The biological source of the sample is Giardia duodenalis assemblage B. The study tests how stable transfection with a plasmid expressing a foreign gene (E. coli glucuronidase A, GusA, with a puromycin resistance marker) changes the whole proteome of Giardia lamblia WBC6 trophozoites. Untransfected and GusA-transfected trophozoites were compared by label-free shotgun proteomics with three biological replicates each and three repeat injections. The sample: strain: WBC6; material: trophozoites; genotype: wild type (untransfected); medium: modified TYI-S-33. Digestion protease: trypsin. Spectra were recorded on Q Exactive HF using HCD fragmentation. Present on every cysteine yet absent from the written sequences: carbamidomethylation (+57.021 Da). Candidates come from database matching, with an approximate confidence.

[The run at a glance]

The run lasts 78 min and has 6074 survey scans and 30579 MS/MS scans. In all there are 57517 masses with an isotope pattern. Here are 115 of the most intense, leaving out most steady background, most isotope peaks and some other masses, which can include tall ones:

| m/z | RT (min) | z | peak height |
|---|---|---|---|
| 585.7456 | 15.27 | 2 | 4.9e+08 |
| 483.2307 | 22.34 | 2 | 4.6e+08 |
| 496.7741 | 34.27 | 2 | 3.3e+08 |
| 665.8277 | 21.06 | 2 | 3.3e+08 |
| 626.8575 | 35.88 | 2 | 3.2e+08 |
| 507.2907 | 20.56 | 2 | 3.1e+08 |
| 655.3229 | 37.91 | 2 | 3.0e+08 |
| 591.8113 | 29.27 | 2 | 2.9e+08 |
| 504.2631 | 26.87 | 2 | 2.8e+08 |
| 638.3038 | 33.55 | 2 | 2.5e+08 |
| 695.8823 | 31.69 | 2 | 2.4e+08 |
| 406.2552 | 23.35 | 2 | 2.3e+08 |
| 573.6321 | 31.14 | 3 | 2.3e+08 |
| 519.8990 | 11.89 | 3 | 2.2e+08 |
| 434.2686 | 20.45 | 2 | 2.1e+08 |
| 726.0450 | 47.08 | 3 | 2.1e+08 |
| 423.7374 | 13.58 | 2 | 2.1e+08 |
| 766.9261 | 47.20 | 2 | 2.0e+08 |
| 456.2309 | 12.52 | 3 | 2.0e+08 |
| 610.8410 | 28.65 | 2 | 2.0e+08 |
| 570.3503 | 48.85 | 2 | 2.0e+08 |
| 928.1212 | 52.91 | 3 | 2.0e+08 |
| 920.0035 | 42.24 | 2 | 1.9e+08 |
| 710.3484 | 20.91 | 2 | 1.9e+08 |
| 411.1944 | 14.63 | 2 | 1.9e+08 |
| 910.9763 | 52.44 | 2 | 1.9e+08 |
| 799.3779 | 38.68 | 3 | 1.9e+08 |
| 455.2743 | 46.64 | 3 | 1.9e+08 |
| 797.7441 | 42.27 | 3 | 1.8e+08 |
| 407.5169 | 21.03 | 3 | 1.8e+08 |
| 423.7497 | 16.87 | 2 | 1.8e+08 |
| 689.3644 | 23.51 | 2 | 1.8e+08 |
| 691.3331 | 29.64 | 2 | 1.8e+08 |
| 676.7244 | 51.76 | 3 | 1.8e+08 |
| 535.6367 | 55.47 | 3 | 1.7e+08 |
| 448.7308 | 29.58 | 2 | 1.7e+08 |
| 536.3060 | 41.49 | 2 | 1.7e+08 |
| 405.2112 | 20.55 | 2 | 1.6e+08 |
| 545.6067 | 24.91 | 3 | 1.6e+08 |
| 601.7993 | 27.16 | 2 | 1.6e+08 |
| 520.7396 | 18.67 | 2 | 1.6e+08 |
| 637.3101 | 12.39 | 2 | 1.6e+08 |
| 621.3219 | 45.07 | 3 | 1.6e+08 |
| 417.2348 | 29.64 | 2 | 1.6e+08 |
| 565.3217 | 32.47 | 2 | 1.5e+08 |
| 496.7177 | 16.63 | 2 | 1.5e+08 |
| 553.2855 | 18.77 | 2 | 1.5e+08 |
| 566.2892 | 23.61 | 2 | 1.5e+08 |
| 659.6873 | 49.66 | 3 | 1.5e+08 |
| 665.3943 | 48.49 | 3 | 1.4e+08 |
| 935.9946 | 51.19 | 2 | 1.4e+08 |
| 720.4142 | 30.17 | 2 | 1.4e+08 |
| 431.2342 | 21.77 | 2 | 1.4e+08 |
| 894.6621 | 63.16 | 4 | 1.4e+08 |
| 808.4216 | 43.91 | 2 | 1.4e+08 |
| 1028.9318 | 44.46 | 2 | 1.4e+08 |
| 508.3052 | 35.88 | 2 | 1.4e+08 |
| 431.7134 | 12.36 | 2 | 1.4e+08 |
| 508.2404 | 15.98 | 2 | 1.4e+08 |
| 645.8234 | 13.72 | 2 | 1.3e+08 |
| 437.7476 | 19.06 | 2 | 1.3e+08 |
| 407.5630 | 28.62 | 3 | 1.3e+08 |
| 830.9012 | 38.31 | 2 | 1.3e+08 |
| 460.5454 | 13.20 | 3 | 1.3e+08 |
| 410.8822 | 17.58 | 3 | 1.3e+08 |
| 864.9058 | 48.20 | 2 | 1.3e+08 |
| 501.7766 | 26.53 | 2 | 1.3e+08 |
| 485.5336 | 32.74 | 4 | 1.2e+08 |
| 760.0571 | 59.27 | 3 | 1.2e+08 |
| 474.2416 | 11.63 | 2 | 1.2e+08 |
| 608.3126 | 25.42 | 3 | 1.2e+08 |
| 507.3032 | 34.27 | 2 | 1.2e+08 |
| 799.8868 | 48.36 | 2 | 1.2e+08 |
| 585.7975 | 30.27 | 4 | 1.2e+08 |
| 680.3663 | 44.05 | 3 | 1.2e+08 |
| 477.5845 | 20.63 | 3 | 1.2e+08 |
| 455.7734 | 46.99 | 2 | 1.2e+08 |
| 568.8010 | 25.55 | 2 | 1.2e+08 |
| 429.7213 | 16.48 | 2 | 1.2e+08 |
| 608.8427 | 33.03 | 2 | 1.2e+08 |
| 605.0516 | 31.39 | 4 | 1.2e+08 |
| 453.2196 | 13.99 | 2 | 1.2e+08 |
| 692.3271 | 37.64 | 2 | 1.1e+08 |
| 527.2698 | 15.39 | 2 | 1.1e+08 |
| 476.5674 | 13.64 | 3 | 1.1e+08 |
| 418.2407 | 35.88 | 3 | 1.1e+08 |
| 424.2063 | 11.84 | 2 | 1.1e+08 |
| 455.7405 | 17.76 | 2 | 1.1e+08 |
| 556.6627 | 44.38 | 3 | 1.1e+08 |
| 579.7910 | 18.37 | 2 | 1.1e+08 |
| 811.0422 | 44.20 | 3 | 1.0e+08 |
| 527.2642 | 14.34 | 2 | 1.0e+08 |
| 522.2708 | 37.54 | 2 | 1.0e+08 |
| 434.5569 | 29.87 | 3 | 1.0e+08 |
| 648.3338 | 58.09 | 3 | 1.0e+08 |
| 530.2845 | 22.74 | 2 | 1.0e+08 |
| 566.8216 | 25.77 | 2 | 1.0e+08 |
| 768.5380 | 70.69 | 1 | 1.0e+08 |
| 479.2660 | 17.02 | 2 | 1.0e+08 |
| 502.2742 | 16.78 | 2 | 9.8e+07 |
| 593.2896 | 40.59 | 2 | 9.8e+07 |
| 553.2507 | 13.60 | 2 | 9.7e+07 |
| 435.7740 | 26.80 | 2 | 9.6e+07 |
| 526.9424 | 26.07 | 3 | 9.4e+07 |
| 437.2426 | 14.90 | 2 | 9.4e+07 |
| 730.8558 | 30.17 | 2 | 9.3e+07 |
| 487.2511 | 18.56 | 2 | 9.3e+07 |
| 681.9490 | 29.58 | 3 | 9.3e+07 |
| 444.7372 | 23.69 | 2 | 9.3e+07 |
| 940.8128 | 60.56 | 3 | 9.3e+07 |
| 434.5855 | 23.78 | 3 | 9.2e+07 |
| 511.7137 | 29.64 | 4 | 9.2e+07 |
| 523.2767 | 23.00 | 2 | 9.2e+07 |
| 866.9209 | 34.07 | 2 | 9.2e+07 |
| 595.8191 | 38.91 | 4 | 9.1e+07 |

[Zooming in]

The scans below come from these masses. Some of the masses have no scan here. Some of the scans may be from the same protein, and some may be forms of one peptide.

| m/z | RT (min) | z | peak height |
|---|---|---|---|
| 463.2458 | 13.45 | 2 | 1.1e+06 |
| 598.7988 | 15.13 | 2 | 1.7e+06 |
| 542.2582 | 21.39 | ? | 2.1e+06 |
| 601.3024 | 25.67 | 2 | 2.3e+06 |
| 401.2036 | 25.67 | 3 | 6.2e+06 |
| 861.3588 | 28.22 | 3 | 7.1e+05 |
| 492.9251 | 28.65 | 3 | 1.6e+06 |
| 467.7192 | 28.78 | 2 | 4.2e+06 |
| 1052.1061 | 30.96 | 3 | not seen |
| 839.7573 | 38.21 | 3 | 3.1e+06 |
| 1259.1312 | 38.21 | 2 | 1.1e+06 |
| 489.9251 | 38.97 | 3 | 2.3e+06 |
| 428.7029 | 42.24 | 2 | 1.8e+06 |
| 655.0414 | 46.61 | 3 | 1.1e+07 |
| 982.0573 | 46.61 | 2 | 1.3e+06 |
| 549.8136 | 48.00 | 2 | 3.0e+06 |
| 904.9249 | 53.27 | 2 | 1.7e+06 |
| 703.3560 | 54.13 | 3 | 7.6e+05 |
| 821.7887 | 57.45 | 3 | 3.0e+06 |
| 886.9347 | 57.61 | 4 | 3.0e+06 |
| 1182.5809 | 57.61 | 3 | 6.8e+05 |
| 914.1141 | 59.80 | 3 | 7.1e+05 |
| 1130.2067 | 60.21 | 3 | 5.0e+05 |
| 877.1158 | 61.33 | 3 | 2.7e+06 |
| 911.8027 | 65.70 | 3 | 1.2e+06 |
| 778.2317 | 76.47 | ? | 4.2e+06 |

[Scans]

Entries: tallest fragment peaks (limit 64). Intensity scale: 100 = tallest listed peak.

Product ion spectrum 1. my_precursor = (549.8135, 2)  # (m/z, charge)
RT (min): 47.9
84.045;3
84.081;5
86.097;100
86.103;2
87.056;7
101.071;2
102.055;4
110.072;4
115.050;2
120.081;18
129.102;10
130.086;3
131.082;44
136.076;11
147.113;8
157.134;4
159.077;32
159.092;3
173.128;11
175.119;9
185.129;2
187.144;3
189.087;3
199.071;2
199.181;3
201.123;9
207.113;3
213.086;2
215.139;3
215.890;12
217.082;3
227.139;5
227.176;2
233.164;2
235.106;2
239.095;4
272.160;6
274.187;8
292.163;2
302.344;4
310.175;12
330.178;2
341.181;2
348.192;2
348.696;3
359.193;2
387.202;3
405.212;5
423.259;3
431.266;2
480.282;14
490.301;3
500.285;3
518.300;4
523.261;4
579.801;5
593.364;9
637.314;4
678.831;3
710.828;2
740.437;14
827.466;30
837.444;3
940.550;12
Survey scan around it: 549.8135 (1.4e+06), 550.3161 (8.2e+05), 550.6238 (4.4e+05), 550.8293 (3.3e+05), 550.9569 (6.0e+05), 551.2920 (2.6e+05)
Proposed peptide: SALSFLGLYK
Conf.: 99%
Matched peaks: 84.081 imm K-NH3; 86.097 imm L/I; 120.081 imm F; 129.102 y1-H2O; 130.086 y1-NH3; 131.082 a2; 136.076 imm Y; 147.113 y1; 157.134 internal AL-CO; 159.077 b2; 173.128 internal LS-CO; 185.129 internal AL; 201.123 internal LS; 207.113 internal SF-CO; 235.106 internal SF; 272.160 b3; 292.163 y2-H2O; 310.175 y2; 341.181 b4-H2O; 348.192 internal LSF; 359.193 b4; 405.212 internal SFLG; 423.259 y3; 431.266 internal FLGL; 480.282 y4; 593.364 y5; 740.437 y6; 827.466 y7; 940.550 y8

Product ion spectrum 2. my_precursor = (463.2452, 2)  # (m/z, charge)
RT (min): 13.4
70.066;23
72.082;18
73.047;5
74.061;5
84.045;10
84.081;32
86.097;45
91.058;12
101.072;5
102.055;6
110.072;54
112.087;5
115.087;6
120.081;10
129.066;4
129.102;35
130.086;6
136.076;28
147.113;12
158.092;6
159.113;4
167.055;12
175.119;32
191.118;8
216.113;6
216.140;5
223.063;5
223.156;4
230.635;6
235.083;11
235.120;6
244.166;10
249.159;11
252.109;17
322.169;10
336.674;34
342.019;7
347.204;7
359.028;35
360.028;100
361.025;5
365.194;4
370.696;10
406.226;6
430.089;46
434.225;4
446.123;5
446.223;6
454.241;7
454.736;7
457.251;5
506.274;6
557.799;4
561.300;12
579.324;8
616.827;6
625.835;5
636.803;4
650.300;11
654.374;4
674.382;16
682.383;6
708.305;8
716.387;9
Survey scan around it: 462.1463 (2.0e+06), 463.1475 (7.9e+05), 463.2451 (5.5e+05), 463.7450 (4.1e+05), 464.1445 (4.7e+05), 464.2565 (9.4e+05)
Proposed peptide: NHLVDATR
Conf.: 99%
Matched peaks: 72.082 imm V; 74.061 imm T; 86.097 imm L/I; 110.072 imm H; 112.087 imm R-NH3; 158.092 y1-NH3; 175.119 y1; 235.083 b2-NH3; 252.109 b2; 347.204 y3; 365.194 b3; 406.226 y7 2+; 454.241 precursor-H2O 2+; 454.736 precursor-NH3 2+; 561.300 y5; 674.382 y6

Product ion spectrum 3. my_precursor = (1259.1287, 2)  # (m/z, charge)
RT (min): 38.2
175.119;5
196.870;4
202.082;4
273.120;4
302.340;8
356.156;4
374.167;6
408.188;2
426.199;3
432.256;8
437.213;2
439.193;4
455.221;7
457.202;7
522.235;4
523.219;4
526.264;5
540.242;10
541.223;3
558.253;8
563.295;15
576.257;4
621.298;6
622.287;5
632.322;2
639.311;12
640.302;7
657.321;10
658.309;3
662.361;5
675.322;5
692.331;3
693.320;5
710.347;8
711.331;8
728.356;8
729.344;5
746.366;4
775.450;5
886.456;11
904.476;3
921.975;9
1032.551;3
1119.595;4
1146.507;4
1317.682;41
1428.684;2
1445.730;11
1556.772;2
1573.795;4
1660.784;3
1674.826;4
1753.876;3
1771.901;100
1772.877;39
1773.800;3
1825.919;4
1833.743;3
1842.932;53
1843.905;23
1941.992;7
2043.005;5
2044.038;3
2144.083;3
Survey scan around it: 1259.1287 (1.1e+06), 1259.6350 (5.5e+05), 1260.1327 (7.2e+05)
Proposed peptide: NSATTTVAPTQQPTSQELVMGSIR
Conf.: 99%
Matched peaks: 175.119 y1; 202.082 b2; 273.120 b3; 356.156 b4-H2O; 374.167 b4; 432.256 y4; 455.221 internal PTQQ; 457.202 b5-H2O; 558.253 b6-H2O; 563.295 y5; 576.257 b6; 657.321 b7-H2O; 658.309 b7-NH3; 662.361 y6; 675.322 b7; 728.356 b8-H2O; 729.344 b8-NH3; 746.366 b8; 775.450 y7; 886.456 y16 2+; 904.476 y8; 921.975 y17 2+; 1032.551 y9; 1119.595 y10; 1317.682 y12; 1445.730 y13; 1556.772 y14-NH3; 1573.795 y14; 1674.826 y15; 1753.876 y16-H2O; 1771.901 y16; 1825.919 y17-NH3; 1842.932 y17; 1941.992 y18; 2144.083 y20

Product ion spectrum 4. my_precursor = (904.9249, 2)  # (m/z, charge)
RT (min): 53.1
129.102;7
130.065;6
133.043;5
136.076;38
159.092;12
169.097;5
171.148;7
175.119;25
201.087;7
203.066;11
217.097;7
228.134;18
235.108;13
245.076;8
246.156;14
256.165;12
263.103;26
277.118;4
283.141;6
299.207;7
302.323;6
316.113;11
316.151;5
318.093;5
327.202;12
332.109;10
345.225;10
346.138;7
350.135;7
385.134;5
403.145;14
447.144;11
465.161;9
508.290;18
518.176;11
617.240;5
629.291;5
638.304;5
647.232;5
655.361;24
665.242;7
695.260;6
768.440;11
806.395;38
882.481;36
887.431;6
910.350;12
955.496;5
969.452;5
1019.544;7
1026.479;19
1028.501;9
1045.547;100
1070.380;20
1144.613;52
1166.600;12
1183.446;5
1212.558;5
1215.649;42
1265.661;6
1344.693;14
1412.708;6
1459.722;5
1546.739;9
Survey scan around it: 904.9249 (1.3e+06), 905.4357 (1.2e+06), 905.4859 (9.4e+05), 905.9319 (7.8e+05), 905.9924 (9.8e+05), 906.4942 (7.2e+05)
Proposed peptide: FDSDEAVYNLFYVAR
Conf.: 99%
Matched peaks: 136.076 imm Y; 175.119 y1; 201.087 internal EA; 203.066 internal DS; 228.134 internal NL; 235.108 a2; 245.076 internal DE; 246.156 y2; 263.103 b2; 316.113 internal DEA; 318.093 internal DSD; 332.109 internal SDE; 345.225 y3; 350.135 b3; 403.145 internal SDEA; 465.161 b4; 508.290 y4; 647.232 b6-H2O; 655.361 y5; 665.242 b6; 768.440 y6; 882.481 y7; 1045.547 y8; 1144.613 y9; 1215.649 y10; 1344.693 y11; 1459.722 y12

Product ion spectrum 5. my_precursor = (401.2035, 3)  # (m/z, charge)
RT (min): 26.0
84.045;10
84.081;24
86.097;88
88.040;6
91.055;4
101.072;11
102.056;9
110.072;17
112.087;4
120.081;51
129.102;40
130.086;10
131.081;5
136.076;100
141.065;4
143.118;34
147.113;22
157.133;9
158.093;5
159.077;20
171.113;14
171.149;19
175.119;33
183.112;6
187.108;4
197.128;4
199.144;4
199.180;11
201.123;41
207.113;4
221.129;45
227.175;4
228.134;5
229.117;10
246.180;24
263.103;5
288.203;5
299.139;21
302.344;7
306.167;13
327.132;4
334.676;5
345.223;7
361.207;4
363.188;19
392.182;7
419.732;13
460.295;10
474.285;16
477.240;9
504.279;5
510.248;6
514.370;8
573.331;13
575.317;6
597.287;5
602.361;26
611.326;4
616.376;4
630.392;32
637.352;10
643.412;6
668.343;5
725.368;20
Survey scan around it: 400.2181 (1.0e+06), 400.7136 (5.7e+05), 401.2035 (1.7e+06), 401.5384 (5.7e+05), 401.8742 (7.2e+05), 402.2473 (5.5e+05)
Proposed peptide: TFDLGGHEVAR
Conf.: 99%
Matched peaks: 84.045 imm E-H2O; 86.097 imm L/I; 88.040 imm D; 102.056 imm E; 110.072 imm H; 112.087 imm R-NH3; 120.081 imm F; 158.093 y1-NH3; 175.119 y1; 221.129 a2; 228.134 internal LGG; 306.167 y5 2+; 334.676 y6 2+; 345.223 y3; 363.188 y7 2+; 419.732 y8 2+; 477.240 b4; 611.326 y5; 668.343 y6; 725.368 y7

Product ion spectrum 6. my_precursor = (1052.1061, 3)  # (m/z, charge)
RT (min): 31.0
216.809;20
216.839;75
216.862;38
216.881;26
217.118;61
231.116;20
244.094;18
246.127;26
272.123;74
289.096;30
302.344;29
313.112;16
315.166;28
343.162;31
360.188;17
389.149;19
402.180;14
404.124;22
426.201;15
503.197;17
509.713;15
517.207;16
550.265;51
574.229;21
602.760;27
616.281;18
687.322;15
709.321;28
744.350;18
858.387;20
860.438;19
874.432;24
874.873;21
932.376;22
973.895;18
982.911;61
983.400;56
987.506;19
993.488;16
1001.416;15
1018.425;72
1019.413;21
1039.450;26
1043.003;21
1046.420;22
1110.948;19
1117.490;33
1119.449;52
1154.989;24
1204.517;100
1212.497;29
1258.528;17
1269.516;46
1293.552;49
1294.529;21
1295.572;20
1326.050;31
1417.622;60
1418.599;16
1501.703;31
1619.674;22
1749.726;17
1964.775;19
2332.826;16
Proposed peptide: VDGACIDNACITDESDGGVSVCNGHGSCVK with an M+1 precursor
Conf.: 98%
Matched peaks: 244.094 internal DGA; 272.123 b3; 289.096 internal GAC; 315.166 a4; 343.162 b4; 389.149 internal CID; 402.180 internal GACI; 404.124 internal DGAC; 503.197 b5; 509.713 y9 2+; 550.265 y5; 602.760 y11 2+; 616.281 b6; 687.322 y6; 709.321 y14 2+; 744.350 y7; 858.387 y8; 874.873 y17 2+; 932.376 y18 2+; 973.895 y19-H2O 2+; 982.911 y19 2+; 1018.425 y9; 1039.450 y20 2+; 1110.948 y21-NH3 2+; 1117.490 y10; 1119.449 y21 2+; 1154.989 y22 2+; 1204.517 y11; 1269.516 y24 2+; 1326.050 y25 2+; 1417.622 y14; 1619.674 y16; 1964.775 y19

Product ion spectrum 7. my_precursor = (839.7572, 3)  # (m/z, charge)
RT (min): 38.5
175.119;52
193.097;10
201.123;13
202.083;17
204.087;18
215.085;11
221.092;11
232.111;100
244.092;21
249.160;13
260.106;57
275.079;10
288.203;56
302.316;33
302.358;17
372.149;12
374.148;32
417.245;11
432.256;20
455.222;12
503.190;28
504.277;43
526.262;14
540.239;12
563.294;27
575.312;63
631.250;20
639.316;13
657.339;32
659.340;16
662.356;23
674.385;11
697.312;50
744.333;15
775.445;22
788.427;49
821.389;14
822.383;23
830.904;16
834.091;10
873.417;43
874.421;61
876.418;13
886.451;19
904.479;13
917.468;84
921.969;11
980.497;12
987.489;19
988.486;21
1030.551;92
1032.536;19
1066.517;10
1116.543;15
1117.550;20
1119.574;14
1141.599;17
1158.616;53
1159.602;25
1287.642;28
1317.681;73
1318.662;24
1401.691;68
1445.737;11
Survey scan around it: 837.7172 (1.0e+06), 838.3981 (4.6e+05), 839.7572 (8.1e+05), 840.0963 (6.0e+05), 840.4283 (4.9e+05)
The same neutral mass as scan 3, at another charge and at about the same time. Recurring here: that scan's y7, y8, y9, y10, y12, y13, y16 2+ and y17 2+.
Proposed peptide: NSATTTVAPTQQPTSQELVMGSIR
Conf.: 99%
Matched peaks: 175.119 y1; 202.083 b2; 288.203 y2; 432.256 y4; 455.222 internal PTQQ; 563.294 y5; 659.340 y12 2+; 662.356 y6; 775.445 y7; 834.091 precursor-NH3 3+; 886.451 y16 2+; 904.479 y8; 921.969 y17 2+; 1032.536 y9; 1119.574 y10; 1158.616 y22 2+; 1317.681 y12; 1445.737 y13

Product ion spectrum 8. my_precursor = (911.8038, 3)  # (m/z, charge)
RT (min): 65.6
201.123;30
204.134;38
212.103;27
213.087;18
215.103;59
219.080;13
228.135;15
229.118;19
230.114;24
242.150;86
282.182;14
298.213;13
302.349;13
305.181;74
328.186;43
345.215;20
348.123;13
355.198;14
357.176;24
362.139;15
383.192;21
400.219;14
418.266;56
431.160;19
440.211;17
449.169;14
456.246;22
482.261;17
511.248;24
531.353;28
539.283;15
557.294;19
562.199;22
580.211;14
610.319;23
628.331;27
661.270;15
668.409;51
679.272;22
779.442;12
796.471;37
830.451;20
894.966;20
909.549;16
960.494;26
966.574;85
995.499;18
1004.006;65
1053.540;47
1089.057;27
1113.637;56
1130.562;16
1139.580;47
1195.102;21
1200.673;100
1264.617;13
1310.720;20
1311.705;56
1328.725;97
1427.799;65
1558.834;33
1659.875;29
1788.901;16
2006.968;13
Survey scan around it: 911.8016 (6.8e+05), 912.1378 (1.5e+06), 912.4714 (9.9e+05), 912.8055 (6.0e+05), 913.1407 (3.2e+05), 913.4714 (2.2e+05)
Proposed peptide: VDIQTAVSMETMVQSFGIQHLLTGK
Conf.: 99%
Matched peaks: 201.123 y4-NH3 2+; 204.134 y2; 212.103 internal QT-H2O; 215.103 b2; 219.080 internal SM; 228.135 internal VQ; 229.118 internal DI; 230.114 internal QT; 242.150 internal IQ; 305.181 y3; 328.186 b3; 348.123 internal SME; 357.176 internal DIQ; 362.139 internal MET; 400.219 internal QTAV; 418.266 y4; 449.169 internal SMET; 456.246 b4; 531.353 y5; 539.283 b5-H2O; 557.294 b5; 610.319 b6-H2O; 628.331 b6; 668.409 y6; 779.442 y7-NH3; 796.471 y7; 830.451 y15 2+; 894.966 y16 2+; 909.549 y8; 960.494 y17 2+; 966.574 y9; 995.499 y18-NH3 2+; 1004.006 y18 2+; 1053.540 y19 2+; 1089.057 y20 2+; 1113.637 y10; 1139.580 y21 2+; 1195.102 y22-NH3 2+; 1200.673 y11; 1310.720 y12-H2O; 1311.705 y12-NH3; 1328.725 y12; 1427.799 y13; 1558.834 y14; 1659.875 y15

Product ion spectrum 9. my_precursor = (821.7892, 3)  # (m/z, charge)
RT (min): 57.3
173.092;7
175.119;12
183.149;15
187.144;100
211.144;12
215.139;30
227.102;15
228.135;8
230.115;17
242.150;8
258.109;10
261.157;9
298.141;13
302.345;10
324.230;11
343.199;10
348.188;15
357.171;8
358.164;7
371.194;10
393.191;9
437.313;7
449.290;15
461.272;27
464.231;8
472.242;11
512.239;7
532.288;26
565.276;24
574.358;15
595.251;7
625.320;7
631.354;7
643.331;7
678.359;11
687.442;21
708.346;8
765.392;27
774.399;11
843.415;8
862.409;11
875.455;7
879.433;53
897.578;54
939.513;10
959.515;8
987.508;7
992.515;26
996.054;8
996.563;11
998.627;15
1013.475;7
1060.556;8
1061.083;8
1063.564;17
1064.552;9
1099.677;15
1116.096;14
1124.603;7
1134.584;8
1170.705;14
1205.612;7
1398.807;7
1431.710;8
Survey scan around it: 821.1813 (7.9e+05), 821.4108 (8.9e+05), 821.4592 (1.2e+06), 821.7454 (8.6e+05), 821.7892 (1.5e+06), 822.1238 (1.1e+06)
Proposed peptide: TLQELLDNHDLATTPILILSNK with an M+1 precursor
Conf.: 99%
Matched peaks: 173.092 internal AT; 183.149 internal PI-CO; 187.144 a2; 211.144 internal PI; 215.139 b2; 230.115 internal QE-CO; 242.150 internal LQ; 258.109 internal QE; 261.157 y2; 324.230 internal PIL; 343.199 b3; 348.188 y3; 371.194 internal LQE; 437.313 internal PILI; 449.290 y8 2+; 461.272 y4; 472.242 b4; 574.358 y5; 687.442 y6; 774.399 b14-H2O 2+; 897.578 y8; 939.513 y17 2+; 996.054 y18 2+; 996.563 y18 2+ isotope; 998.627 y9; 1064.552 b9; 1099.677 y10; 1116.096 y20-NH3 2+; 1124.603 y20 2+; 1170.705 y11; 1398.807 y13

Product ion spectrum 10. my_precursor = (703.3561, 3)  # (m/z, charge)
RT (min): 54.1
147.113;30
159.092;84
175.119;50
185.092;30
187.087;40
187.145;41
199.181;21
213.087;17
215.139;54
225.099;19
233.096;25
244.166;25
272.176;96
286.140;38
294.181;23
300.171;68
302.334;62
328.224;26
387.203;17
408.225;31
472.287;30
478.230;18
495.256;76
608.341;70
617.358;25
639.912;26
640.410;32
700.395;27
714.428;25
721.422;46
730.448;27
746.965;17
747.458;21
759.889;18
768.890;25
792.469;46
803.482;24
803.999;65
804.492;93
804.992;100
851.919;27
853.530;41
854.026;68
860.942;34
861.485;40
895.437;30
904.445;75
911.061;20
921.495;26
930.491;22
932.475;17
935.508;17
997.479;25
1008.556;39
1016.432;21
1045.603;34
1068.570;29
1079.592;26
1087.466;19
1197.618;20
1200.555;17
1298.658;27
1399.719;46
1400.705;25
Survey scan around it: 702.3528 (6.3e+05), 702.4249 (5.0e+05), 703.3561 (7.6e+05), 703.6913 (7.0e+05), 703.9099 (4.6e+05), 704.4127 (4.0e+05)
Proposed peptide: IWSPSHTTEFEALLSNFK with an M+1 precursor
Conf.: 99%
Matched peaks: 147.113 y1; 159.092 imm W; 185.092 internal SP; 225.099 internal SH; 272.176 a2; 294.181 y2; 300.171 b2; 387.203 b3; 408.225 y3; 478.230 y4-NH3; 495.256 y4; 608.341 y5; 721.422 y6; 759.889 y13-H2O 2+; 768.890 y13 2+; 792.469 y7; 851.919 y15-H2O 2+; 860.942 y15 2+; 895.437 y16-H2O 2+; 904.445 y16 2+; 921.495 y8; 997.479 y17 2+; 1068.570 y9; 1197.618 y10; 1298.658 y11; 1399.719 y12

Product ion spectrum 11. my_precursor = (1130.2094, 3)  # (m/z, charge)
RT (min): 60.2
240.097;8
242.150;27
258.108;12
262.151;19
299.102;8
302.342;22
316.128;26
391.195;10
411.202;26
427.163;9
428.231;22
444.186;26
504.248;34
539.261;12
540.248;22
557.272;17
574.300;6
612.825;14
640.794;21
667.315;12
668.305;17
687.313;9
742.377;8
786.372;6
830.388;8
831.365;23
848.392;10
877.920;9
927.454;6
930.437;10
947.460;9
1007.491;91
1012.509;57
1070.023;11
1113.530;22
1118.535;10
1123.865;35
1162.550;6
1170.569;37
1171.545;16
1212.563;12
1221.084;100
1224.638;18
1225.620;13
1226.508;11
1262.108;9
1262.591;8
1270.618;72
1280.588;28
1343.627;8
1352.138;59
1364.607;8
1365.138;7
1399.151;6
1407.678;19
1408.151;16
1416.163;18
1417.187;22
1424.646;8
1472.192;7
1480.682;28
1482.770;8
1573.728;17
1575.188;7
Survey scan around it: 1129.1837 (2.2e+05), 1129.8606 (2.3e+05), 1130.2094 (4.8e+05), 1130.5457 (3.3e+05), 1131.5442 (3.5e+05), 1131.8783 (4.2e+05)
Proposed peptide: QLWEQYVTNSDGIVFLVDSADPSRFEESR with an M+1 precursor
Conf.: 99%
Matched peaks: 240.097 internal EQ-H2O; 242.150 b2; 258.108 internal EQ; 262.151 y2; 316.128 internal WE; 391.195 y3; 411.202 b3-NH3; 428.231 b3; 444.186 internal WEQ; 504.248 y8 2+; 539.261 b4-H2O; 540.248 b4-NH3; 557.272 b4; 640.794 y11 2+; 667.315 y5; 668.305 b5-NH3; 830.388 b6-H2O; 831.365 b6-NH3; 848.392 b6; 877.920 y15 2+; 927.454 y16 2+; 930.437 b7-NH3; 947.460 b7; 1007.491 y8; 1012.509 y18 2+; 1070.023 y19 2+; 1113.530 y20 2+; 1123.865 precursor-H2O 3+; 1162.550 b9; 1170.569 y21 2+; 1212.563 y22-NH3 2+; 1221.084 y22 2+; 1262.108 y23-NH3 2+; 1262.591 y11-H2O; 1270.618 y23 2+; 1280.588 y11; 1343.627 y24-NH3 2+; 1352.138 y24 2+; 1364.607 b11; 1407.678 y25-NH3 2+; 1416.163 y25 2+; 1472.192 y26-NH3 2+; 1480.682 y26 2+; 1573.728 y27 2+

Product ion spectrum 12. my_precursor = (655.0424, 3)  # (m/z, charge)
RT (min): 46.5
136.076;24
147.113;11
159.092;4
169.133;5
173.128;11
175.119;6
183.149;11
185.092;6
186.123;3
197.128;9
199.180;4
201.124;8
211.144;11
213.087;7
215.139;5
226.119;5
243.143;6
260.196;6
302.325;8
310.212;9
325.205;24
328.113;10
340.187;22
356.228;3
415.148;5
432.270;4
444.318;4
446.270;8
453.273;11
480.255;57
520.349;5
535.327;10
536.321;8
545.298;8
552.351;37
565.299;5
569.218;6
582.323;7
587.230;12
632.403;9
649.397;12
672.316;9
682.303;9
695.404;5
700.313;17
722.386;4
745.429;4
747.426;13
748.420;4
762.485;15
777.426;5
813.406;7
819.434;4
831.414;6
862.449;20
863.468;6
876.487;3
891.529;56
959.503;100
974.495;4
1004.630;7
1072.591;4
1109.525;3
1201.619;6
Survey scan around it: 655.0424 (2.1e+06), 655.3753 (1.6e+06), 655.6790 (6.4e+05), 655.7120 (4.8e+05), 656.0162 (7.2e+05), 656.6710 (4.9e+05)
Proposed peptide: NKPVLPIEIPDDSTALIK
Conf.: 99%
Matched peaks: 147.113 y1; 169.133 internal PV-CO; 183.149 internal LP-CO; 185.092 internal PD-CO; 197.128 internal PV; 211.144 internal LP; 213.087 internal PD; 226.119 b2-NH3; 243.143 b2; 260.196 y2; 310.212 internal PVL; 325.205 b6 2+; 328.113 internal PDD; 340.187 internal PIE; 415.148 internal PDDS; 444.318 y4; 446.270 b8 2+; 453.273 internal LPIE; 480.255 y9 2+; 520.349 internal PVLPI; 535.327 b5-NH3; 552.351 b5; 587.230 internal PDDSTA; 632.403 y6; 649.397 b6; 747.426 y7; 762.485 b7; 862.449 y8; 891.529 b8; 959.503 y9; 1072.591 y10; 1201.619 y11

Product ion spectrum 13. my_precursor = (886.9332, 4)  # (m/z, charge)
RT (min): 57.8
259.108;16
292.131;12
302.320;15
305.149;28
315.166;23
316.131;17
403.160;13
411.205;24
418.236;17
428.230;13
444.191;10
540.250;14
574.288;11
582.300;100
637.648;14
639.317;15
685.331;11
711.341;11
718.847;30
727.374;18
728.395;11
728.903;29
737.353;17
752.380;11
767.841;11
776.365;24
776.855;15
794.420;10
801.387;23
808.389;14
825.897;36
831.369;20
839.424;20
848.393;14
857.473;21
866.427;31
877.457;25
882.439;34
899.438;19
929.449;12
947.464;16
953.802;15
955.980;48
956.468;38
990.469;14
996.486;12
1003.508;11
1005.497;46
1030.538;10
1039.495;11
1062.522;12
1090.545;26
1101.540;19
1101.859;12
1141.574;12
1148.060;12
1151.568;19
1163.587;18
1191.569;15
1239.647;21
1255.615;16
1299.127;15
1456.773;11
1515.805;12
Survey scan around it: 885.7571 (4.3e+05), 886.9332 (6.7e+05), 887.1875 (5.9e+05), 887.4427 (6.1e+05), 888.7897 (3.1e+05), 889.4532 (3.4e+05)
Proposed peptide: QLWEQYVTNSDGIVFLVDSADPSRFEESRR with an M+1 precursor
Conf.: 98%
Matched peaks: 292.131 internal QY; 315.166 internal VTN; 316.131 internal WE; 411.205 b3-NH3; 428.230 b3; 540.250 b4-NH3; 582.300 y9 2+; 637.648 y16 3+; 685.331 b5; 718.847 y12 2+; 727.374 y19 3+; 767.841 y13-NH3 2+; 776.365 y13 2+; 825.897 y14 2+; 831.369 b6-NH3; 848.393 b6; 866.427 y23 3+; 882.439 y15 2+; 899.438 y24 3+; 929.449 b7-H2O; 947.464 b7; 953.802 y25 3+; 955.980 y16 2+; 996.486 y26 3+; 1005.497 y17 2+; 1039.495 y27 3+; 1090.545 y19 2+; 1101.540 y28 3+; 1148.060 y20 2+; 1163.587 y9; 1191.569 y21 2+; 1299.127 y23 2+

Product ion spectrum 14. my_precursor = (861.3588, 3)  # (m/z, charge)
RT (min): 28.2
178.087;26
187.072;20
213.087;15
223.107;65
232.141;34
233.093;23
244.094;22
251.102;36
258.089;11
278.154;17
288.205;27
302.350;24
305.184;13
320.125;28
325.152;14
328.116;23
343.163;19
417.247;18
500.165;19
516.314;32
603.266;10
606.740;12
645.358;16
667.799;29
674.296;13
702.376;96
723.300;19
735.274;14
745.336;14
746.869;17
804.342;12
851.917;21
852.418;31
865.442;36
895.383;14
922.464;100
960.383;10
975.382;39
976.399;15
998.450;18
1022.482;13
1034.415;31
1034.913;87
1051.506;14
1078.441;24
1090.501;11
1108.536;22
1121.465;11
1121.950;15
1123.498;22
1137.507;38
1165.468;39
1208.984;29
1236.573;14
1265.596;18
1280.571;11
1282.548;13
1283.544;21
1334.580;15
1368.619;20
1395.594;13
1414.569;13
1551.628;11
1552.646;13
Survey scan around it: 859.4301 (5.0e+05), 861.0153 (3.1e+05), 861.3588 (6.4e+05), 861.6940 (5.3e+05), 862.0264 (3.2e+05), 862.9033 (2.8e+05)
Proposed peptide: TKEEDAADDPDDGDGEGYGEVEIR
Conf.: 99%
Matched peaks: 244.094 internal GEG; 288.205 y2; 328.116 internal DDP; 417.247 y3; 500.165 internal PDDGD; 516.314 y4; 603.266 b5; 645.358 y5; 674.296 b6; 702.376 y6; 745.336 b7; 804.342 y15 2+; 865.442 y7; 922.464 y8; 975.382 b9; 1051.506 y9; 1090.501 y10-H2O; 1108.536 y10; 1280.571 y12; 1395.594 y13

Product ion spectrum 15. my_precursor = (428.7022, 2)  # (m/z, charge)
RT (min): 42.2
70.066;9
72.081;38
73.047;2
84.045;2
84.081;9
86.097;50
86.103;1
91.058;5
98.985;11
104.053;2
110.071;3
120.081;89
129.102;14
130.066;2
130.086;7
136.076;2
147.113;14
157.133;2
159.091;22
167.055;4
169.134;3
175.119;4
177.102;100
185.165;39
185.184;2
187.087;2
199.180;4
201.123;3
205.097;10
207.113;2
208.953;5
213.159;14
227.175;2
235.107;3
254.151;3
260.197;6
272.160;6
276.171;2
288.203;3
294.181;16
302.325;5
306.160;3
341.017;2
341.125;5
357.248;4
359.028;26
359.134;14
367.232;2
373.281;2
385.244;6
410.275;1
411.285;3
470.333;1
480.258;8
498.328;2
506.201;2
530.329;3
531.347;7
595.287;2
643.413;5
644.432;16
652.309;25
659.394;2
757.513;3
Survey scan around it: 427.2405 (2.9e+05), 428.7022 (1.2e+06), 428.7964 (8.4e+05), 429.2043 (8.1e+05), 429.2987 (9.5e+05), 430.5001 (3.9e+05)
Proposed peptide: GFGDWFK
Conf.: 99%
Matched peaks: 84.081 imm K-NH3; 120.081 imm F; 129.102 y1-H2O; 130.086 y1-NH3; 147.113 y1; 159.091 imm W; 177.102 a2; 187.087 b2-H2O; 205.097 b2; 276.171 y2-H2O; 294.181 y2; 359.134 b4-H2O; 480.258 y3; 506.201 internal FGDW; 595.287 y4; 652.309 y5

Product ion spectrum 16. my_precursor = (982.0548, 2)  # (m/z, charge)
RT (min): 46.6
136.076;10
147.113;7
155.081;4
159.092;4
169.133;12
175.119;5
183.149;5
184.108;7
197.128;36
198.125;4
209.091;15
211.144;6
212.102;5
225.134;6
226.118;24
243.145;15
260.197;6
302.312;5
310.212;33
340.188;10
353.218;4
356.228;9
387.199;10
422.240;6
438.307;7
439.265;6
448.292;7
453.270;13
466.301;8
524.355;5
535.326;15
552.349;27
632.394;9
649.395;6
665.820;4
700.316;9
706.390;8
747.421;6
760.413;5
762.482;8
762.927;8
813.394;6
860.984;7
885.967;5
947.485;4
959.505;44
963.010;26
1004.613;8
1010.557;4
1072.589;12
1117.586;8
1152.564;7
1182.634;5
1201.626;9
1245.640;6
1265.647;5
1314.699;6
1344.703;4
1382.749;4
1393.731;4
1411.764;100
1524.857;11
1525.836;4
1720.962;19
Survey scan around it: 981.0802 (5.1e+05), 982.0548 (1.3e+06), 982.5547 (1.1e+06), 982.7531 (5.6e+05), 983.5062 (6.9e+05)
The same neutral mass as scan 12, in a different charge state and at about the same time. The peaks in common include that scan's b7, y1, y2, y6, y7, y9, y10 and y11.
Proposed peptide: NKPVLPIEIPDDSTALIK
Conf.: 99%
Matched peaks: 147.113 y1; 169.133 internal PV-CO; 183.149 internal LP-CO; 197.128 internal PV; 211.144 internal LP; 225.134 b2-H2O; 226.118 b2-NH3; 243.145 b2; 260.197 y2; 310.212 internal PVL; 340.188 internal PIE; 422.240 b4-NH3; 438.307 internal KPVL; 439.265 b4; 453.270 internal LPIE; 524.355 a5; 535.326 b5-NH3; 552.349 b5; 632.394 y6; 649.395 b6; 706.390 y13 2+; 747.421 y7; 760.413 b14 2+; 762.482 b7; 762.927 y14 2+; 860.984 y16 2+; 959.505 y9; 1004.613 b9; 1072.589 y10; 1201.626 y11; 1314.699 y12; 1393.731 y13-H2O; 1411.764 y13; 1524.857 y14; 1720.962 y16

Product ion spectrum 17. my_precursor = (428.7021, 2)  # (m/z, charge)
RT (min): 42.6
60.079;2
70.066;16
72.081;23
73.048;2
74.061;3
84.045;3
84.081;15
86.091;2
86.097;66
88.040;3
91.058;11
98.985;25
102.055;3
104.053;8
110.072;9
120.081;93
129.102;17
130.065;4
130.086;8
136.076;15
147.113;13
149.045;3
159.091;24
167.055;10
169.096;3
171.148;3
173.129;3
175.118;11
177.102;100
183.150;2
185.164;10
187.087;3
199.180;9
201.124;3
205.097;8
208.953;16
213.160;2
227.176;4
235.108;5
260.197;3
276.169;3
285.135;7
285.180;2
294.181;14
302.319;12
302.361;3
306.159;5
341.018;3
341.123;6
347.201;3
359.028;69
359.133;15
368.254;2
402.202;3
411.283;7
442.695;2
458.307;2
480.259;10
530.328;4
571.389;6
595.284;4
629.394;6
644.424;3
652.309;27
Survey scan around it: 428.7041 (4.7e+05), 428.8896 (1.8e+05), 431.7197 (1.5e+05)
Same precursor as scan 15 and at about the same time. Recurring here: scan 15's b2, y1, y2, y3, y4 and y5.
Proposed peptide: GFGDWFK
Conf.: 99%
Matched peaks: 84.081 imm K-NH3; 88.040 imm D; 120.081 imm F; 129.102 y1-H2O; 130.086 y1-NH3; 147.113 y1; 159.091 imm W; 177.102 a2; 187.087 b2-H2O; 205.097 b2; 276.169 y2-H2O; 294.181 y2; 359.133 b4-H2O; 480.259 y3; 595.284 y4; 652.309 y5

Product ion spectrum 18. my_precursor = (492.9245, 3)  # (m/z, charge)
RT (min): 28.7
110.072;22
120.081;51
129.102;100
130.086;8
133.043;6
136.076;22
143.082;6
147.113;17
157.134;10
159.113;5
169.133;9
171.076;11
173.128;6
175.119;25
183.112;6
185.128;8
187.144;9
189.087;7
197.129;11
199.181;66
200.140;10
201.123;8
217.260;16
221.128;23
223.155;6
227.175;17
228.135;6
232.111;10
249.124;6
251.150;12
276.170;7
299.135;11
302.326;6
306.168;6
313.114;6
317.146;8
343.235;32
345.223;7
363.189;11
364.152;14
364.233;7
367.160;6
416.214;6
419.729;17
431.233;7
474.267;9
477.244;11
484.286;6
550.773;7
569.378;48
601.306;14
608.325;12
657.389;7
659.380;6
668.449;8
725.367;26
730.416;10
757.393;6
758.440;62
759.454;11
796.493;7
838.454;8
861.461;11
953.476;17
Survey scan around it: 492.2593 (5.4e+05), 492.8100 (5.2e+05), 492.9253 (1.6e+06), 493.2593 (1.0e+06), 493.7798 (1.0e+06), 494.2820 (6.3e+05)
Against scan 5, the neutral mass is about 275.16 Da heavier. Recurring here: scan 5's y1, y3, y5 2+, y7, y7 2+ and y8 2+.
Proposed peptide: FKTFDLGGHEVAR
Conf.: 99%
Matched peaks: 110.072 imm H; 120.081 imm F; 175.119 y1; 228.135 internal LGG; 276.170 b2; 306.168 y5 2+; 345.223 y3; 363.189 y7 2+; 364.152 internal TFD; 419.729 y8 2+; 474.267 y4; 477.244 y9 2+; 550.773 y10 2+; 601.306 y11 2+; 725.367 y7; 838.454 y8; 953.476 y9

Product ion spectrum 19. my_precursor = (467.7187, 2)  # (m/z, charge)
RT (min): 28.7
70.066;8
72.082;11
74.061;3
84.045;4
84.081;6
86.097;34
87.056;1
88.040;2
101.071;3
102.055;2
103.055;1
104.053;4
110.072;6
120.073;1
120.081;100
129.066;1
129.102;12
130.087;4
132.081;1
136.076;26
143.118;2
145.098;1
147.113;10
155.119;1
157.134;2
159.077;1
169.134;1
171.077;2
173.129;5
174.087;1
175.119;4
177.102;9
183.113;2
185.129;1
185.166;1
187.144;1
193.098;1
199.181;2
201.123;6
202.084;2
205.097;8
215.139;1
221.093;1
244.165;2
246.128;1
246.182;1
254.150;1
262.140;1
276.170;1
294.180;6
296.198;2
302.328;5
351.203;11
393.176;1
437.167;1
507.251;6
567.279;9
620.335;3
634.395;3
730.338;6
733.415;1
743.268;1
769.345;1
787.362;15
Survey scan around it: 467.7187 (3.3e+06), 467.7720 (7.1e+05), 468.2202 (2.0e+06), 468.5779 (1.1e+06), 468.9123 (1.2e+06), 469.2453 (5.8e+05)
Proposed peptide: FGYTDGFK
Conf.: 99%
Matched peaks: 74.061 imm T; 84.081 imm K-NH3; 88.040 imm D; 120.081 imm F; 129.102 y1-H2O; 130.087 y1-NH3; 136.076 imm Y; 147.113 y1; 177.102 a2; 193.098 internal GY-CO; 205.097 b2; 221.093 internal GY; 276.170 y2-H2O; 294.180 y2; 351.203 y3; 437.167 internal GYTD; 567.279 y5; 730.338 y6; 769.345 y7-H2O; 787.362 y7

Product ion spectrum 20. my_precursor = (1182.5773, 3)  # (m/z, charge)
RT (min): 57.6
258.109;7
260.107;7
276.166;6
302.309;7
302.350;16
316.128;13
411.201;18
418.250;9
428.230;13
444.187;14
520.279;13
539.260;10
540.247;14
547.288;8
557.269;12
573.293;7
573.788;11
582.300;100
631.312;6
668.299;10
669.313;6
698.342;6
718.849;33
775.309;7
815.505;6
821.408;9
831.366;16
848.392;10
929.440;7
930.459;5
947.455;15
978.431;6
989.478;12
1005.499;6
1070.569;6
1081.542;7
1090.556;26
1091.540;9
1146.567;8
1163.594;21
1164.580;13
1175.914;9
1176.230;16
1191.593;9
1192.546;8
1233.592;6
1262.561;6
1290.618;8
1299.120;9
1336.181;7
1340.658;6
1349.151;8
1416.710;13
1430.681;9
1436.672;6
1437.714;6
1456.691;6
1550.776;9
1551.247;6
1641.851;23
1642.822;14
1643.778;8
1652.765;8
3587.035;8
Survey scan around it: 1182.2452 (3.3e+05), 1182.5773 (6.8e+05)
Proposed peptide: QLWEQYVTNSDGIVFLVDSADPSRFEESRR with an M+2 precursor
Conf.: 65%
Runners-up: QLWEQYVTN(+0.98)SDGIVFLVDSADPSRFEESRR with an M+1 precursor (confidence 25%)
Deamidation and a 13C precursor both add about 1 Da.
Matched peaks (top candidate): 258.109 internal EQ; 316.128 internal WE; 411.201 b3-NH3; 418.250 y3; 428.230 b3; 444.187 internal WEQ; 539.260 b4-H2O; 540.247 b4-NH3; 547.288 y4; 557.269 b4; 573.293 y9-H2O 2+; 573.788 y9-NH3 2+; 582.300 y9 2+; 631.312 y10-NH3 2+; 668.299 b5-NH3; 718.849 y12 2+; 831.366 b6-NH3; 848.392 b6; 929.440 b7-H2O; 947.455 b7; 1005.499 y17 2+; 1081.542 y19-H2O 2+; 1090.556 y19 2+; 1146.567 y9-NH3; 1163.594 y9; 1175.914 precursor-H2O 3+; 1176.230 precursor-NH3 3+; 1191.593 y21 2+; 1290.618 y23-NH3 2+; 1299.120 y23 2+; 1436.672 y12

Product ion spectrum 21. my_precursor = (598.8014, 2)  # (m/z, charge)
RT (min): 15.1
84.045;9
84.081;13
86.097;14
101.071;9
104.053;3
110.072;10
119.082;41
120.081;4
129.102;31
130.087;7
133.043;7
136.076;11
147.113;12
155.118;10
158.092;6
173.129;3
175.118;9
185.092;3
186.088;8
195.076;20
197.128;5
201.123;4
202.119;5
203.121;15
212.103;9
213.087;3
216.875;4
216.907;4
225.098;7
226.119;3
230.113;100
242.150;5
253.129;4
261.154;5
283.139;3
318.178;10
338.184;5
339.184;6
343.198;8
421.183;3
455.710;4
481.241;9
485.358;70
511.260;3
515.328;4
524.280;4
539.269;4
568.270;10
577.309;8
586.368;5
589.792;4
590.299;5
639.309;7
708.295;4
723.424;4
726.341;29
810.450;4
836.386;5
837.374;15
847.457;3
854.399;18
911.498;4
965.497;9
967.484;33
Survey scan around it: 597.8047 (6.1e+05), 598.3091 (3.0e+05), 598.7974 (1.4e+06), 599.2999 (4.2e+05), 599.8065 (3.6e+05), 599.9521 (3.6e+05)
Proposed peptide: TQIQSASYGNK
Conf.: 99%
Matched peaks: 84.045 imm Q-NH3; 84.081 imm K-NH3; 86.097 imm L/I; 101.071 imm Q; 129.102 y1-H2O; 130.087 y1-NH3; 136.076 imm Y; 147.113 y1; 202.119 a2; 212.103 b2-H2O; 213.087 b2-NH3; 230.113 b2; 242.150 internal QI; 261.154 y2; 318.178 y3; 343.198 b3; 481.241 y4; 539.269 y10-H2O 2+; 568.270 y5; 589.792 precursor-H2O 2+; 639.309 y6; 726.341 y7; 836.386 y8-H2O; 837.374 y8-NH3; 854.399 y8; 967.484 y9

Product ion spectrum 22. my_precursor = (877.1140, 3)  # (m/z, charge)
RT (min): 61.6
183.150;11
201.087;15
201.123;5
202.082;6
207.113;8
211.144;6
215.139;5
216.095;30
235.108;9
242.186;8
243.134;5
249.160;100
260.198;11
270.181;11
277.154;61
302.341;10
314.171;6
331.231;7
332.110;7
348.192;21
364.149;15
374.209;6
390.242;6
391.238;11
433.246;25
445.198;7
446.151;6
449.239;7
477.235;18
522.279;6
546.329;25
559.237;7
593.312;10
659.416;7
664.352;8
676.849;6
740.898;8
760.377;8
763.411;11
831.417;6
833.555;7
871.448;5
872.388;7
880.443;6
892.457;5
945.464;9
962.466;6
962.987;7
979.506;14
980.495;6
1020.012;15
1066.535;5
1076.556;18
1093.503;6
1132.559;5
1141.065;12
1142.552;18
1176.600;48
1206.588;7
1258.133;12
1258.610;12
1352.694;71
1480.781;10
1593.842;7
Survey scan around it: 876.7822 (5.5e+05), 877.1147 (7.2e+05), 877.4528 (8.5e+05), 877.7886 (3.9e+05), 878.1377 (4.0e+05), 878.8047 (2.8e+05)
Proposed peptide: IYAELNSDELKPIYSEVAAMMIK with an M+1 precursor
Conf.: 99%
Matched peaks: 183.150 internal PI-CO; 201.087 internal AE; 202.082 internal NS; 207.113 internal YA-CO; 211.144 internal PI; 215.139 internal EL-CO; 235.108 internal YA; 242.186 y2-H2O; 243.134 internal EL; 249.160 a2; 260.198 y2; 277.154 b2; 314.171 internal AEL; 332.110 internal SDE; 348.192 b3; 364.149 internal YAE; 374.209 y3-NH3; 391.238 y3; 446.151 internal NSDE; 449.239 a4; 477.235 b4; 522.279 y4; 593.312 y5; 664.352 y6; 676.849 y12 2+; 740.898 y13 2+; 763.411 y7; 892.457 y8; 962.466 y9-NH3; 962.987 y17 2+; 979.506 y9; 1020.012 y18 2+; 1076.556 y19 2+; 1132.559 y20-NH3 2+; 1141.065 y20 2+; 1142.552 y10; 1176.600 y21 2+; 1258.133 y22 2+; 1258.610 b11-H2O; 1352.694 y12; 1480.781 y13; 1593.842 y14

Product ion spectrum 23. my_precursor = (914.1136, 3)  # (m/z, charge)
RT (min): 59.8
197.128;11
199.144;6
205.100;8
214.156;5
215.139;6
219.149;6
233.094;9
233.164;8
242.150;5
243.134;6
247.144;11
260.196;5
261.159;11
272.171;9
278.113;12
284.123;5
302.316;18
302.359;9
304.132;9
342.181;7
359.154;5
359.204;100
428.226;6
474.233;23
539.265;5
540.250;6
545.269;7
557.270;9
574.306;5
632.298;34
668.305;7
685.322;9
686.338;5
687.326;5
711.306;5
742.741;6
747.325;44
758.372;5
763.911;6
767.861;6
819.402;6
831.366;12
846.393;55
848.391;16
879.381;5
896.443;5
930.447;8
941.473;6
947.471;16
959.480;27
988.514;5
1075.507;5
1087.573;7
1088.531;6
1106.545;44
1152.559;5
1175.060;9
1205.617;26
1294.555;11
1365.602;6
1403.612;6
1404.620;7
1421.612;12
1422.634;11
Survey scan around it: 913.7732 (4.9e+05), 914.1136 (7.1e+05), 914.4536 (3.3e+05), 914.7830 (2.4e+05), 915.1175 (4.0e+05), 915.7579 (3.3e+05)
Proposed peptide: QLWEQYVTNSDGIVFLVDSADPSR with an M+1 precursor
Conf.: 99%
Matched peaks: 214.156 a2; 219.149 internal VF-CO; 233.164 internal FL-CO; 242.150 b2; 247.144 internal VF; 261.159 internal FL; 284.123 internal ADP; 342.181 y3-NH3; 359.204 y3; 428.226 b3; 474.233 y4; 539.265 b4-H2O; 540.250 b4-NH3; 545.269 y5; 557.270 b4; 632.298 y6; 668.305 b5-NH3; 685.322 b5; 747.325 y7; 831.366 b6-NH3; 846.393 y8; 848.391 b6; 930.447 b7-NH3; 941.473 y9-H2O; 947.471 b7; 959.480 y9; 1088.531 y10-H2O; 1106.545 y10; 1205.617 y11; 1403.612 b12-H2O; 1404.620 b12-NH3; 1421.612 b12

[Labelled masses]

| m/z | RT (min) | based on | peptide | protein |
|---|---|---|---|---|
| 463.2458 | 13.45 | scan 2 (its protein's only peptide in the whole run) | NHLVDATR | Uncharacterized protein (A0A132NVB4) (rests on one peptide) |
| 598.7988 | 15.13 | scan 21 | TQIQSASYGNK | - |
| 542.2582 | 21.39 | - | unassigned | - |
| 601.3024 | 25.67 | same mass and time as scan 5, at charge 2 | TFDLGGHEVAR | GTP-binding protein Sar1/ small GTPase (A0A132NUG4) |
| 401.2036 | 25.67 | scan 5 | TFDLGGHEVAR | GTP-binding protein Sar1/ small GTPase (A0A132NUG4) |
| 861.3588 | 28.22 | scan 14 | TKEEDAADDPDDGDGEGYGEVEIR | - |
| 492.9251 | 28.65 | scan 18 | FKTFDLGGHEVAR | GTP-binding protein Sar1/ small GTPase (A0A132NUG4) |
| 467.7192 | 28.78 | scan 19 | FGYTDGFK | GTP-binding protein Sar1/ small GTPase (A0A132NUG4) |
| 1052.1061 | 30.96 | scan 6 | VDGACIDNACITDESDGGVSVCNGHGSCVK with an M+1 precursor | - |
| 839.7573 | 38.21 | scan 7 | NSATTTVAPTQQPTSQELVMGSIR | GTP-binding protein Sar1/ small GTPase (A0A132NUG4) |
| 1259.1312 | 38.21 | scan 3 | NSATTTVAPTQQPTSQELVMGSIR | GTP-binding protein Sar1/ small GTPase (A0A132NUG4) |
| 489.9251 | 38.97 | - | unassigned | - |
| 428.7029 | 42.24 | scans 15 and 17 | GFGDWFK | GTP-binding protein Sar1/ small GTPase (A0A132NUG4) |
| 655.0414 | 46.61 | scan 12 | NKPVLPIEIPDDSTALIK | - |
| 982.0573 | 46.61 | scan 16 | NKPVLPIEIPDDSTALIK | - |
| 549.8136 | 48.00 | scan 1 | SALSFLGLYK | GTP-binding protein Sar1/ small GTPase (A0A132NUG4) |
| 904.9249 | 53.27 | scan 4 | FDSDEAVYNLFYVAR | - |
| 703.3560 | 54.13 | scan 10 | IWSPSHTTEFEALLSNFK with an M+1 precursor | - |
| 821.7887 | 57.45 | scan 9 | TLQELLDNHDLATTPILILSNK with an M+1 precursor | GTP-binding protein Sar1/ small GTPase (A0A132NUG4) |
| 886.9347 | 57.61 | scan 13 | QLWEQYVTNSDGIVFLVDSADPSRFEESRR with an M+1 precursor | GTP-binding protein Sar1/ small GTPase (A0A132NUG4) |
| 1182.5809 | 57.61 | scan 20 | QLWEQYVTNSDGIVFLVDSADPSRFEESRR with an M+2 precursor (uncertain) | GTP-binding protein Sar1/ small GTPase (A0A132NUG4) |
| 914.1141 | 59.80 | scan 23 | QLWEQYVTNSDGIVFLVDSADPSR with an M+1 precursor | GTP-binding protein Sar1/ small GTPase (A0A132NUG4) |
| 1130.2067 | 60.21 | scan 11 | QLWEQYVTNSDGIVFLVDSADPSRFEESR with an M+1 precursor | GTP-binding protein Sar1/ small GTPase (A0A132NUG4) |
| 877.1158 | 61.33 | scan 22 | IYAELNSDELKPIYSEVAAMMIK with an M+1 precursor | - |
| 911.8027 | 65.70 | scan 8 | VDIQTAVSMETMVQSFGIQHLLTGK | GTP-binding protein Sar1/ small GTPase (A0A132NUG4) |
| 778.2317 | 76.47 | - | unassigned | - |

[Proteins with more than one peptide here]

- Scans 1, 3, 5, 7, 8, 9, 11, 13, 15, 17, 18, 19, 20 and 23: 11 peptides of GTP-binding protein Sar1/ small GTPase (QR46_2285, A0A132NUG4). These scans cover residues 2-18, 42-155 and 178-185 of its 191 residues.